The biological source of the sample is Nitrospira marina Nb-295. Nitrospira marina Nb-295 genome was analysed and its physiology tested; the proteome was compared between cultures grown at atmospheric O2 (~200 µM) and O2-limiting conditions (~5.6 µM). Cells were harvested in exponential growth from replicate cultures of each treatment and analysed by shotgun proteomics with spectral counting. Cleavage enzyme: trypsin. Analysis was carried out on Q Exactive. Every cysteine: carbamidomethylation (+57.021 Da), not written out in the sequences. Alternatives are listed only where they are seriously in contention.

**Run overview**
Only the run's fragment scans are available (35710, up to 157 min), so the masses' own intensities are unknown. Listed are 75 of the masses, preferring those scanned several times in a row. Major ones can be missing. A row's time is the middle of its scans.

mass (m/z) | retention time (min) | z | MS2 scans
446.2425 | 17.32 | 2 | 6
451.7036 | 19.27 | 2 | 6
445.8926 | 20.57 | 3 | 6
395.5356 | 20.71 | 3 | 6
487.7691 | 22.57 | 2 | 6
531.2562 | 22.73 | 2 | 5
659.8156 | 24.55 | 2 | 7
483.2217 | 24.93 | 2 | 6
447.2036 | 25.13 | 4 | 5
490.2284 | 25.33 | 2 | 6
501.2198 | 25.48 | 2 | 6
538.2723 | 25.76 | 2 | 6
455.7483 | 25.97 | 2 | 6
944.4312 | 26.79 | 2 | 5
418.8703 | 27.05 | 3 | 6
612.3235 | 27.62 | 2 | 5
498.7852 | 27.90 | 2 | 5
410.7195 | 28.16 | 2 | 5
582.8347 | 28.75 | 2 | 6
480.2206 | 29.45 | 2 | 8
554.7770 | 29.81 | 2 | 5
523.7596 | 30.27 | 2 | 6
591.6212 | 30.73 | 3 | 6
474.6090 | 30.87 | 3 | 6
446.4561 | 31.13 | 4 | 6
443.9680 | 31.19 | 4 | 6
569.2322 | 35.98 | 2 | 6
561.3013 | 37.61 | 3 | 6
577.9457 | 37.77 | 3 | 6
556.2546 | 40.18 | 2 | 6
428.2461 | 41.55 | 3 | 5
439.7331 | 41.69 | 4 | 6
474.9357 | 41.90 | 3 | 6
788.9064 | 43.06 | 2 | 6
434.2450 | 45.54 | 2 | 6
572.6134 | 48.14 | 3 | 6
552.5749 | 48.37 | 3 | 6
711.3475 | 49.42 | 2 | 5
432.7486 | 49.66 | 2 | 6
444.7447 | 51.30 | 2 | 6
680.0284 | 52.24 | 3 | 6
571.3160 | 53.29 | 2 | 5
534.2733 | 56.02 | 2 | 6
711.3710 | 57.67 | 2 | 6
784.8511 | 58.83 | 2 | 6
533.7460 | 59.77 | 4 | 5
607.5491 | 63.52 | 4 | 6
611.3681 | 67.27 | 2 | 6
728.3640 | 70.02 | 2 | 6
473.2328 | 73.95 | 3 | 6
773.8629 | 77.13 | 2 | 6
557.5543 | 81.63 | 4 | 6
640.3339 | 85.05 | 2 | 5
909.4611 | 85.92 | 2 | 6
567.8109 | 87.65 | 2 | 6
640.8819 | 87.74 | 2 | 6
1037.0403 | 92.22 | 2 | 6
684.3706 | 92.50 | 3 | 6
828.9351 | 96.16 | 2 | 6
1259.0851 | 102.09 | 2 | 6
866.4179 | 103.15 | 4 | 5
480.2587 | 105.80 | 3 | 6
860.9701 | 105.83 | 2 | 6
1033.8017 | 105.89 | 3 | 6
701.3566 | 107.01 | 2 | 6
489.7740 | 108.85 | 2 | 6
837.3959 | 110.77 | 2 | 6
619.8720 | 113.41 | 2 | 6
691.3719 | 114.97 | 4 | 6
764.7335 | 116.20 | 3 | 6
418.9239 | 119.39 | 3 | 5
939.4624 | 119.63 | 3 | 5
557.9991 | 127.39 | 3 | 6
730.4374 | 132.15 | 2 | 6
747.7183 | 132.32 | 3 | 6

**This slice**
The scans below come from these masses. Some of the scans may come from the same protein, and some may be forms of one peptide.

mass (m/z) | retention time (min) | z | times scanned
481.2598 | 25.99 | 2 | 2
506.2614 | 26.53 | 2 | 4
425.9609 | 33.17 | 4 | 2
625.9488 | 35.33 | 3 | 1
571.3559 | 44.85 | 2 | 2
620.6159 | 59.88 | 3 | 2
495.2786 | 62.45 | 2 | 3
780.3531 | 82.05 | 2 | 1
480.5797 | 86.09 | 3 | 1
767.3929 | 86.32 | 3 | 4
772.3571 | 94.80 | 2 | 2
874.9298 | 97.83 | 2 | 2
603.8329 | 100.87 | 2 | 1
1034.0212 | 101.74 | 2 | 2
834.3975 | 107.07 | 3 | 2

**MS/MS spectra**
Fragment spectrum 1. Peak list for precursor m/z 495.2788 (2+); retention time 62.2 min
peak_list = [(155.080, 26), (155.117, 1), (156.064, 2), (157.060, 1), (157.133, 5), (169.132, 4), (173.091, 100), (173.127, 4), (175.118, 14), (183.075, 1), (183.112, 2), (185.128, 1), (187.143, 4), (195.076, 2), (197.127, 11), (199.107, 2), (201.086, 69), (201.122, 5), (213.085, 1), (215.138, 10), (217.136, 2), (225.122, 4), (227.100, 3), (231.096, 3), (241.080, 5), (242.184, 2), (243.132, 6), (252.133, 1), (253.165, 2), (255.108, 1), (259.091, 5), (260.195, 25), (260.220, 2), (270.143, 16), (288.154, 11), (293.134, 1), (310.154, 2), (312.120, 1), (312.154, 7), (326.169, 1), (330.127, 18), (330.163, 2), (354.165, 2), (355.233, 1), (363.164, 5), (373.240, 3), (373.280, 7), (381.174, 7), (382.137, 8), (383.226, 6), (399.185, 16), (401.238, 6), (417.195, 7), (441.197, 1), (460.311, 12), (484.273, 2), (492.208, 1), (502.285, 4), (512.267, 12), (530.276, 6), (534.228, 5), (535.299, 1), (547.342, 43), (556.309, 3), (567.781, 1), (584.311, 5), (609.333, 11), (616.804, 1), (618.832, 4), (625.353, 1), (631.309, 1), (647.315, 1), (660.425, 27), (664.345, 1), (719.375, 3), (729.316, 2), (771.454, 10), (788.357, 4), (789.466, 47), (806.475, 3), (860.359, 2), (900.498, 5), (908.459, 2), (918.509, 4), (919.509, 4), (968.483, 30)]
Hits:
  AEEISSIIK 0.98
Source protein: ATP synthase subunit alpha (atpA, A0ABM8QMB7, Nitrospira defluvii)
Ions assigned: y2 260.195, y3 373.280, y4 460.311, y5 547.342, y6 660.425, y7 789.466, y8 918.509, b2 201.086, b3 330.127, y2-H2O 242.184, y7-H2O 771.454, y8-H2O 900.498, b2-H2O 183.075, b3-H2O 312.120, a2 173.091, internal IS-CO 173.127, internal IS-H2O 183.112, internal IS 201.122, internal EI-CO 215.138, internal EI-H2O 225.122, internal EE-CO 231.096, internal EE-H2O 241.080, internal EI 243.132, internal EE 259.091, internal ISS-H2O 270.143, internal ISS 288.154, internal EIS-H2O 312.154, internal EIS 330.163, internal ISSI 401.238, internal EISS 417.195, y8 M+1 919.509

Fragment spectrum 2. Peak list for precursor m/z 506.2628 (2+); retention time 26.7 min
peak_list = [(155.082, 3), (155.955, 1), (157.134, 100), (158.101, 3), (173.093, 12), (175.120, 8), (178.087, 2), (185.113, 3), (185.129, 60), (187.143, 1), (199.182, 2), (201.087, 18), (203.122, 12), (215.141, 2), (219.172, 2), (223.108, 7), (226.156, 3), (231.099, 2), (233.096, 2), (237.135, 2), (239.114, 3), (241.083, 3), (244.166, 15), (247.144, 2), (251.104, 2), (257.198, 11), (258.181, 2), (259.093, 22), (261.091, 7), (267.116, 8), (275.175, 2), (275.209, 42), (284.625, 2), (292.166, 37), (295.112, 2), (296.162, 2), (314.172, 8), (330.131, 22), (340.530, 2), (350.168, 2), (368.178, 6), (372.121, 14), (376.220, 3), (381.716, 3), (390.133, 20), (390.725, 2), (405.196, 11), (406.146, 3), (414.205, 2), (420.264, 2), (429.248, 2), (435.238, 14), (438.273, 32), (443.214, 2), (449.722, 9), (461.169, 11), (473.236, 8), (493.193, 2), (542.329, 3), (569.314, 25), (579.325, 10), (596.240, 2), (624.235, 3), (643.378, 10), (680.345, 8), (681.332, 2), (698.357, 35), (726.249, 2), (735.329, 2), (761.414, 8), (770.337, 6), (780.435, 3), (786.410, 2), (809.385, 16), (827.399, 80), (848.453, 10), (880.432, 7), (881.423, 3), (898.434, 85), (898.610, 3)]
Hits:
  LAEEMYKK 0.98
Source protein: Chaperone protein DnaK (dnaK, D8PE01, Nitrospira defluvii)
Ions assigned: y2 275.209, y3 438.273, y4 569.314, y5 698.357, y6 827.399, y6++ 414.205, y7 898.434, y7++ 449.722, b2 185.129, b3 314.172, b4 443.214, y2-H2O 257.198, y2-NH3 258.181, y3-H2O 420.264, y5-H2O 680.345, y5-NH3 681.332, y6-H2O 809.385, y6-H2O++ 405.196, y7-H2O 880.432, b3-H2O 296.162, a2 157.134, internal AE-CO 173.093, internal AE 201.087, internal EE-CO 231.099, internal EM-CO 233.096, internal EE-H2O 241.083, internal EE 259.093, internal EM 261.091, internal MY-CO 267.116, internal YK 292.166, internal MY 295.112, internal AEE 330.131, internal EEM-H2O 372.121, internal EEM 390.133, internal AEEM 461.169

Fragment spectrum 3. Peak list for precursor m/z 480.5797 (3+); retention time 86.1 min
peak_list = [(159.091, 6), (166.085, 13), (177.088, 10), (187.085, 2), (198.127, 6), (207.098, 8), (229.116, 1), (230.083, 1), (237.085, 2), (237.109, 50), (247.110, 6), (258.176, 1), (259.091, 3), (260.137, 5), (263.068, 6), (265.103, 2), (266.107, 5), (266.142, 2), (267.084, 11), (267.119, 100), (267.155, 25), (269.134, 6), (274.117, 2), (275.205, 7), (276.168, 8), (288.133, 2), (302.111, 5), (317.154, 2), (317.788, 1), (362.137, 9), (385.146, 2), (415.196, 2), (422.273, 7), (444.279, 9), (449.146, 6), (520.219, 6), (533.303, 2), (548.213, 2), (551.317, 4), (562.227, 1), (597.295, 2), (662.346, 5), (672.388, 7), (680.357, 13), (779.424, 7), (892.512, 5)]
Hits:
  VM(+15.99)DWLVEEFKK 0.99
Source protein: Chaperone protein DnaK (dnaK, D8PE01, Nitrospira defluvii)
Ions assigned: y2 275.205, y3 422.273, y4 551.317, y5 680.357, y6 779.424, y7 892.512, b2 247.110, b3 362.137, b4 548.213, y2-NH3 258.176, y4-H2O 533.303, y4-H2O++ 267.155, y5-H2O 662.346, a4 520.219, internal DWL 415.196, internal M(+15.99)DW 449.146, internal M(+15.99)DWL 562.227, imm(W) 159.091

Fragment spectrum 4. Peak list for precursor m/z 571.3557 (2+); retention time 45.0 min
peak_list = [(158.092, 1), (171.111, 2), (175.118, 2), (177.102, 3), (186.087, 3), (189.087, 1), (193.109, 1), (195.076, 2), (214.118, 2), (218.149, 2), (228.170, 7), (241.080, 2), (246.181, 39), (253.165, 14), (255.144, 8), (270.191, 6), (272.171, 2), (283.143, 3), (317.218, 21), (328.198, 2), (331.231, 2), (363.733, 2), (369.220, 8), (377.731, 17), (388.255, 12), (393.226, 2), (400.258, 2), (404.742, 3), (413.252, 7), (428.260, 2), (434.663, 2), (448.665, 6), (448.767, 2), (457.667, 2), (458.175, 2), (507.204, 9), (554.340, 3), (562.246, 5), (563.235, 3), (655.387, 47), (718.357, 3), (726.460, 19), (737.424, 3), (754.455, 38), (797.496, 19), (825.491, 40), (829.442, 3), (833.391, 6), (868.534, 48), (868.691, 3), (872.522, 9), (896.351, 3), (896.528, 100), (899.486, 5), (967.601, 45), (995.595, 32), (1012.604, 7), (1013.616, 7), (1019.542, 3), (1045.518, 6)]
Hits:
  LRGTLNVAAVK 0.99
Source protein: Chaperonin GroEL (groEL, A0A0K2G9S5, Nitrospira moscoviensis)
Ions assigned: y2 246.181, y3 317.218, y4 388.255, y9 872.522, b2 270.191, b4 428.260, b6 655.387, b6++ 328.198, b7 754.455, b7++ 377.731, b8 825.491, b8++ 413.252, b9 896.528, b9++ 448.767, b10 995.595, y2-H2O 228.170, b2-NH3 253.165, b7-NH3 737.424, b7-NH3++ 369.220, a7 726.460, a8 797.496, a9 868.534, a10 967.601, internal VA 171.111, internal NV 214.118

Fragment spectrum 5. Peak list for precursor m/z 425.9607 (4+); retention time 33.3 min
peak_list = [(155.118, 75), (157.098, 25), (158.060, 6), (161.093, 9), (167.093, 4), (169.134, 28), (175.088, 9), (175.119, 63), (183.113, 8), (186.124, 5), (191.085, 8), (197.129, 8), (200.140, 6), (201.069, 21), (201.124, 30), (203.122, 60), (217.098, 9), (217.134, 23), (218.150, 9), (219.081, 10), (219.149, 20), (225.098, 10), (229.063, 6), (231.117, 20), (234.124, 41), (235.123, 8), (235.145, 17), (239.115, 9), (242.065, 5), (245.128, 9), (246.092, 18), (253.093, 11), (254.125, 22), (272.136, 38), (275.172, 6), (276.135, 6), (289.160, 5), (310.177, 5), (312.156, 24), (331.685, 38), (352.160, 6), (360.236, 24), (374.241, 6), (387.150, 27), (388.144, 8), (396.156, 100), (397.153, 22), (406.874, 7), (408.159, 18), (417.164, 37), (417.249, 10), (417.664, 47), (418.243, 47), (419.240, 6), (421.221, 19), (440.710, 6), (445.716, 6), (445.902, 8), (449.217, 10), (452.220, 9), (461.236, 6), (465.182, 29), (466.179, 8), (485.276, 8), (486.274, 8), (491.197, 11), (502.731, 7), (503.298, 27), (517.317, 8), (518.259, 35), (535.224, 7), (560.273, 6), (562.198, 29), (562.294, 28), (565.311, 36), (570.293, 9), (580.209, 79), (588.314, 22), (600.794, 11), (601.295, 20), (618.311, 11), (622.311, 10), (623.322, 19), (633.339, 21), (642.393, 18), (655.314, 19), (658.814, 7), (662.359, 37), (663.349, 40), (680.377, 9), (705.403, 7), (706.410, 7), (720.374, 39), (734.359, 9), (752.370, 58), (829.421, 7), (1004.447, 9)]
Hits:
  GVVMNPVDHPHGGGE(+14.02)GK 0.15
  GVVMNPVDHPHGGGEGK(+14.02) 0.15
Source protein: Large ribosomal subunit protein uL2 (rplB, A0A0K2GAK5, Nitrospira moscoviensis), if the peptide is right
Ions assigned, taking the likeliest candidate: y5 461.236, y6 518.259, y7 655.314, y8 752.370, y10 1004.447, y10++ 502.731, y12++ 600.794, b2 157.098, b14+++ 452.220, y2-H2O 186.124, y8-H2O 734.359

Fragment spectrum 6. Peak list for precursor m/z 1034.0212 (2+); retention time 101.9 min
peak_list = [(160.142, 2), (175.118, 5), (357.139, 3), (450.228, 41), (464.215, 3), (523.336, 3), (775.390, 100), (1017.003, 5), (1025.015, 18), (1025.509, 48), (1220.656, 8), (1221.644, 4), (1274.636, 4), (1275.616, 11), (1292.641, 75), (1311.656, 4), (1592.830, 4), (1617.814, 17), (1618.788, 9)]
Hits:
  QLAELGIYPAVDPLDSTSR plus a sodium ion in place of a proton (+21.982 Da), site not determined 0.40
Source protein: ATP synthase subunit beta (atpD, A0ABN7KQ02, Nitrospira defluvii), if the peptide is right
Ions assigned: y1 175.118, y4 450.228, y7 775.390, b12 1292.641, b15 1617.814, b12-H2O 1274.636, b12-NH3 1275.616, p-H2O++ 1025.015, p-NH3++ 1025.509

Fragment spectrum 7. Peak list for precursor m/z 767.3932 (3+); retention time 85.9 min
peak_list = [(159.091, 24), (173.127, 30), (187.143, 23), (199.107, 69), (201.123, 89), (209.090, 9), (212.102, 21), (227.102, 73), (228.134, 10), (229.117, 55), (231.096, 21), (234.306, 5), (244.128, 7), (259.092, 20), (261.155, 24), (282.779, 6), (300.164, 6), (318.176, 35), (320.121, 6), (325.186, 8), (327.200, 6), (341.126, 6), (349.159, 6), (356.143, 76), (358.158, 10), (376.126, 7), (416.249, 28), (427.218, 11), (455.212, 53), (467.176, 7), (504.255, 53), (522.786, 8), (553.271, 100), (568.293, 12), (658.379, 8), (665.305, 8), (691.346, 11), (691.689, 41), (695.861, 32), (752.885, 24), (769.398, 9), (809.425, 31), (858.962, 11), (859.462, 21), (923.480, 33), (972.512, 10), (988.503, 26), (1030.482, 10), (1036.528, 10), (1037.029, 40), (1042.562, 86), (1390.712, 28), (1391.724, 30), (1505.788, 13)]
Hits:
  IDPEEVINPNHPNLTIWGNK 0.99
Source protein: 2-oxoglutarate:ferredoxin oxidoreductase delta subunit (forD, A0A0K2G932, Nitrospira moscoviensis)
Ions assigned: y2 261.155, y3 318.176, y4 504.255, y9 1042.562, y12 1390.712, y12++ 695.861, y13++ 752.885, y14++ 809.425, y15++ 858.962, y16++ 923.480, y18++ 1036.528, b2 229.117, b4 455.212, y2-NH3 244.128, y3-H2O 300.164, b6-H2O 665.305, a2 201.123, a4 427.218, internal PE-CO 199.107, internal PE-H2O 209.090, internal NP 212.102, internal PE 227.102, internal IN 228.134, internal EE-CO 231.096, internal EE 259.092, internal INP 325.186, internal VIN 327.200, internal PNH 349.159, internal PEE 356.143, internal EEV 358.158, internal PEEVI 568.293, imm(W) 159.091, y15++ M+1 859.462, y12 M+1 1391.724

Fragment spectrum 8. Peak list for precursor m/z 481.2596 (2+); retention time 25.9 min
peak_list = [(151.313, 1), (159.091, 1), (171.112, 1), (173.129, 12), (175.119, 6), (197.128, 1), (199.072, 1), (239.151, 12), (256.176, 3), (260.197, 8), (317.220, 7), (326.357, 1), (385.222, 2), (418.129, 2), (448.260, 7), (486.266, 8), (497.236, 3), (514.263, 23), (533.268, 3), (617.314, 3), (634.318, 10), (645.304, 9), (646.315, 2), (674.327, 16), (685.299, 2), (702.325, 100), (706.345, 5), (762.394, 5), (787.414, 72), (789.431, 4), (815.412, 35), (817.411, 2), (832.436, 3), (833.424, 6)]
Hits:
  VREEMGIK 0.98
Source protein: 2-oxoglutarate:ferredoxin oxidoreductase delta subunit (forD, A0A0K2G932, Nitrospira moscoviensis)
Ions assigned: y2 260.197, y3 317.220, y4 448.260, y6 706.345, b2 256.176, b3 385.222, b4 514.263, b5 645.304, b6 702.325, b7 815.412, b2-NH3 239.151, b4-NH3 497.236, b6-NH3 685.299, a4 486.266, a5 617.314, a6 674.327, a7 787.414, internal GI 171.112

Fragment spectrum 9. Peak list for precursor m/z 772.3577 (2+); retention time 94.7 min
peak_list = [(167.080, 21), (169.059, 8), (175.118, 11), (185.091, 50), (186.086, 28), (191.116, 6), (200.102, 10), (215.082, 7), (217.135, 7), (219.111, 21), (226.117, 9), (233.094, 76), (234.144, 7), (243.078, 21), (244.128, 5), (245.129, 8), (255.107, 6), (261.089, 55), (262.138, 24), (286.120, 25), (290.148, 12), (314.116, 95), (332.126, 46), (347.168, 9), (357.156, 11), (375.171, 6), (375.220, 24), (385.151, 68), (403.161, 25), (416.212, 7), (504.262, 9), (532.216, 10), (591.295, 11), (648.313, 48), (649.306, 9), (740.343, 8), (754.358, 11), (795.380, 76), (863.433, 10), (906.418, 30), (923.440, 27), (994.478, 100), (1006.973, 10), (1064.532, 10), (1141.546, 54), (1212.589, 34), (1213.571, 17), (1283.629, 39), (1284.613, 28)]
Hits:
  EMAAFAQFGSELDK 0.99
Source protein: ATP synthase subunit alpha (atpA, A0ABM8QMB7, Nitrospira defluvii)
Ions assigned: y2 262.138, y3 375.220, y4 504.262, y5 591.295, y6 648.313, y7 795.380, y8 923.440, y9 994.478, y10 1141.546, y11 1212.589, y12 1283.629, b2 261.089, b3 332.126, b4 403.161, y2-H2O 244.128, y8-NH3 906.418, b2-H2O 243.078, b3-H2O 314.116, b4-H2O 385.151, b5-H2O 532.216, a2 233.094, internal AF-CO 191.116, internal AQ 200.102, internal AF 219.111, internal AAF 290.148, internal FAQ 347.168

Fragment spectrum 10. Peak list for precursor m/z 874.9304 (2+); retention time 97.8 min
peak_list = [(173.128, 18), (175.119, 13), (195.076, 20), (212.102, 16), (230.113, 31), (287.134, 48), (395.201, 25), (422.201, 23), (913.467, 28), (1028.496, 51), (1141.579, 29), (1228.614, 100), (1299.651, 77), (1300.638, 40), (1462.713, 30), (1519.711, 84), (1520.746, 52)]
Hits:
  TQGYASLDYELLGYR 0.99
Source protein: Elongation factor 4 (lepA, A0A0K2GGF0, Nitrospira moscoviensis)
Ions assigned: y1 175.119, y3 395.201, y7 913.467, y8 1028.496, y9 1141.579, y10 1228.614, y11 1299.651, y12 1462.713, b2 230.113, b3 287.134, b2-H2O 212.102

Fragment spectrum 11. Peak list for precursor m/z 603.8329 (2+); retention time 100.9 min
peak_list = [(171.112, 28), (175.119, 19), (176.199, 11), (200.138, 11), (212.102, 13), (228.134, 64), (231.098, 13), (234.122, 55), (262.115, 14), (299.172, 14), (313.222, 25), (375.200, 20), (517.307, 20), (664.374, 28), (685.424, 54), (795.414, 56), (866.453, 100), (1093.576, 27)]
Hits:
  IGGIAMFLGTAR 0.90
Source protein: Molybdopterin synthase catalytic subunit (moaE, D8PDJ9, Nitrospira defluvii)
Ions assigned: y1 175.119, y5 517.307, y6 664.374, y7 795.414, y8 866.453, y11 1093.576, b2 171.112, b3 228.134, a3 200.138, internal GGIA 299.172

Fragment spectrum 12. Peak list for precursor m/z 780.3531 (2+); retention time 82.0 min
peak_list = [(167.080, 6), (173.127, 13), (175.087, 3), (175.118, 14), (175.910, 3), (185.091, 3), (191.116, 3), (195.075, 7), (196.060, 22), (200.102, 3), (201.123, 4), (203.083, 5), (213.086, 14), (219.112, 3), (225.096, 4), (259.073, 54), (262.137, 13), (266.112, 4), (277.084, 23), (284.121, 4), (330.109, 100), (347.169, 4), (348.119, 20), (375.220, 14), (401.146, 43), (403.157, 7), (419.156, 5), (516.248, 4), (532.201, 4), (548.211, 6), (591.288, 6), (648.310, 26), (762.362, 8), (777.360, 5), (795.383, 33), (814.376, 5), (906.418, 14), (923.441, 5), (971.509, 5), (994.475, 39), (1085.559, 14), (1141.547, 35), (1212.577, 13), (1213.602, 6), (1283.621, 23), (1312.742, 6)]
Against scan 9, this peptide measures about 15.99 Da heavier. Recurring here: scan 9's y5, y6, y7, y8, y9, y10, y11 and y12. Shifted by that mass: scan 9's b2 to 277.084, b3 to 348.119, b4 to 419.156.
Hits:
  EM(+15.99)AAFAQFGSELDK 0.99
Source protein: ATP synthase subunit alpha (atpA, A0ABM8QMB7, Nitrospira defluvii)
Ions assigned: y2 262.137, y3 375.220, y5 591.288, y6 648.310, y7 795.383, y8 923.441, y9 994.475, y10 1141.547, y11 1212.577, y12 1283.621, b2 277.084, b3 348.119, b4 419.156, y8-NH3 906.418, b2-CH4SO 213.086, b2-H2O 259.073, b3-CH4SO 284.121, b3-H2O 330.109, b4-H2O 401.146, b5-H2O 548.211, internal AF-CO 191.116, internal AQ 200.102, internal AF 219.112, internal FAQ 347.169

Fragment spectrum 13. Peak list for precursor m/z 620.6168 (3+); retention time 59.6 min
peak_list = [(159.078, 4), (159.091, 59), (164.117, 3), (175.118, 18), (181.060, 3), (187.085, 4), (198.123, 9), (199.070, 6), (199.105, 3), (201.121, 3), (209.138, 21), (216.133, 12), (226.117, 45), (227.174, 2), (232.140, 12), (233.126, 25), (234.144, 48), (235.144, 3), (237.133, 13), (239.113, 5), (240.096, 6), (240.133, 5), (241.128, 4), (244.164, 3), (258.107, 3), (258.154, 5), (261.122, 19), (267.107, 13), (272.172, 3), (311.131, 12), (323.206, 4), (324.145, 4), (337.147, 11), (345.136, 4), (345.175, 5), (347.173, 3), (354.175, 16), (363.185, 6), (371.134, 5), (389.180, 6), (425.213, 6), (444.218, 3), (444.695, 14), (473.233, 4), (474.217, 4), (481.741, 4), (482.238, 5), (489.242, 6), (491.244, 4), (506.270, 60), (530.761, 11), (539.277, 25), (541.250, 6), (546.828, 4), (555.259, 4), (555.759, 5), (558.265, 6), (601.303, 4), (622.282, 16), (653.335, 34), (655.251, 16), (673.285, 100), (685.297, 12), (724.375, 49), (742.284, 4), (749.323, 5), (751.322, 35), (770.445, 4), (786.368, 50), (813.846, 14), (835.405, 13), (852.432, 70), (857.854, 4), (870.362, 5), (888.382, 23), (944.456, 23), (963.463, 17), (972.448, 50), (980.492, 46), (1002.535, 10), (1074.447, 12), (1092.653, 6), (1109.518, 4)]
Hits:
  TREGNDLWHEMQESK 0.99
Source protein: ATP synthase subunit beta (atpD, A0ABN7KQ02, Nitrospira defluvii)
Ions assigned: y2 234.144, y3 363.185, y4 491.244, y5 622.282, y6 751.322, y7 888.382, y7++ 444.695, b2 258.154, b4 444.218, b5 558.265, b6 673.285, b6++ 337.147, b7 786.368, b8 972.448, b9++ 555.259, b11++ 685.297, b12++ 749.323, b13++ 813.846, y2-H2O 216.133, y3-H2O 345.175, y4-H2O 473.233, y4-NH3 474.217, y7-H2O 870.362, b2-NH3 241.128, a8 944.456, internal HE-CO 239.113, internal QE-H2O 240.096, internal QE 258.107, internal HE 267.107, internal WH 324.145, internal QES 345.136, imm(W) 159.091, b9++ M+1 555.759

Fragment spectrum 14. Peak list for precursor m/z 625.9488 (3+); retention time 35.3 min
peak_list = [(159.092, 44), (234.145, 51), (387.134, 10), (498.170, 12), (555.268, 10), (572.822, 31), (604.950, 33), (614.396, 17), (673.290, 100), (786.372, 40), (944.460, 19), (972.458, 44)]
Against scan 13, the neutral mass is about 16.00 Da heavier. Recurring here: that scan's b6, b7, b8, b9++ and y2.
Hits:
  TREGNDLWHEM(+15.99)QESK 0.90
Source protein: ATP synthase subunit beta (atpD, A0ABN7KQ02, Nitrospira defluvii)
Ions assigned: y2 234.145, b6 673.290, b7 786.372, b8 972.458, b9++ 555.268, a8 944.460, imm(W) 159.092

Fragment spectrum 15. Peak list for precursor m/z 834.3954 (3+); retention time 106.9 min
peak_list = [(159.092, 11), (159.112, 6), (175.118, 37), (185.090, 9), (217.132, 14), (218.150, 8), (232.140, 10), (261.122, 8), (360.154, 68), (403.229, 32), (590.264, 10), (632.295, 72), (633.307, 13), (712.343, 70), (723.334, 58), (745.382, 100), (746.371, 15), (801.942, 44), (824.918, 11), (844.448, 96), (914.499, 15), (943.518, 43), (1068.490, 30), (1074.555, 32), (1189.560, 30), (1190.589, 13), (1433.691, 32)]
Hits:
  GYKEEGTTTTPFDMVVLNDLDR 0.90
Source protein: Probable phosphoketolase (NSPZN2_30244, A0ABN7LLK0, Nitrospira defluvii)
Ions assigned: y1 175.118, y3 403.229, y5 632.295, y6 745.382, y7 844.448, y8 943.518, y9 1074.555, y12 1433.691, b10 1068.490, internal PFD 360.154, internal PFDMV 590.264

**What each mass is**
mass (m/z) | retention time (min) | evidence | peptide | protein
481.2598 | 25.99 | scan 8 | VREEMGIK | forD
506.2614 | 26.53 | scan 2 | LAEEMYKK | dnaK
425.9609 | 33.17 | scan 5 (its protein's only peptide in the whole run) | GVVMNPVDHPHGGGE(+14.02)GK (only a guess) | rplB, if the peptide is right (rests on one peptide)
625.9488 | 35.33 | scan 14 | TREGNDLWHEM(+15.99)QESK | atpD
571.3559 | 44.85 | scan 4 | LRGTLNVAAVK | groEL
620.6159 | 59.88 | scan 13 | TREGNDLWHEMQESK | atpD
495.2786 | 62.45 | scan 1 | AEEISSIIK | atpA
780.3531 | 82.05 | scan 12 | EM(+15.99)AAFAQFGSELDK | atpA
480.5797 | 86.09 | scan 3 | VM(+15.99)DWLVEEFKK | dnaK
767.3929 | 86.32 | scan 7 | IDPEEVINPNHPNLTIWGNK | forD
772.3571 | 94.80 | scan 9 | EMAAFAQFGSELDK | atpA
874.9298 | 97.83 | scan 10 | TQGYASLDYELLGYR | lepA
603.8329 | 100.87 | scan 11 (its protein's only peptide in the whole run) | IGGIAMFLGTAR | moaE (rests on one peptide)
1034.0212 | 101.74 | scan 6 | QLAELGIYPAVDPLDSTSR and a sodium ion in place of a proton (+21.982 Da), position not fixed by the fragments (only a guess) | atpD, if the peptide is right
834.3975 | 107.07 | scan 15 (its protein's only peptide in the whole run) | GYKEEGTTTTPFDMVVLNDLDR | Probable phosphoketolase (A0ABN7LLK0) (rests on one peptide)

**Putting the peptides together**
- Scans 1, 9 and 12: 2 peptides of ATP synthase subunit alpha (atpA, A0ABM8QMB7, Nitrospira defluvii). These scans cover residues 5-13 and 391-404 of its 505 residues.
- Scans 2 and 3: 2 peptides of Chaperone protein DnaK (dnaK, D8PE01, Nitrospira defluvii). These scans cover residues 231-241 and 593-600 of its 643 residues.
- Scans 7 and 8: 2 peptides of 2-oxoglutarate:ferredoxin oxidoreductase delta subunit (forD, A0A0K2G932, Nitrospira moscoviensis). These scans cover residues 114-133 and 196-203 of its 256 residues.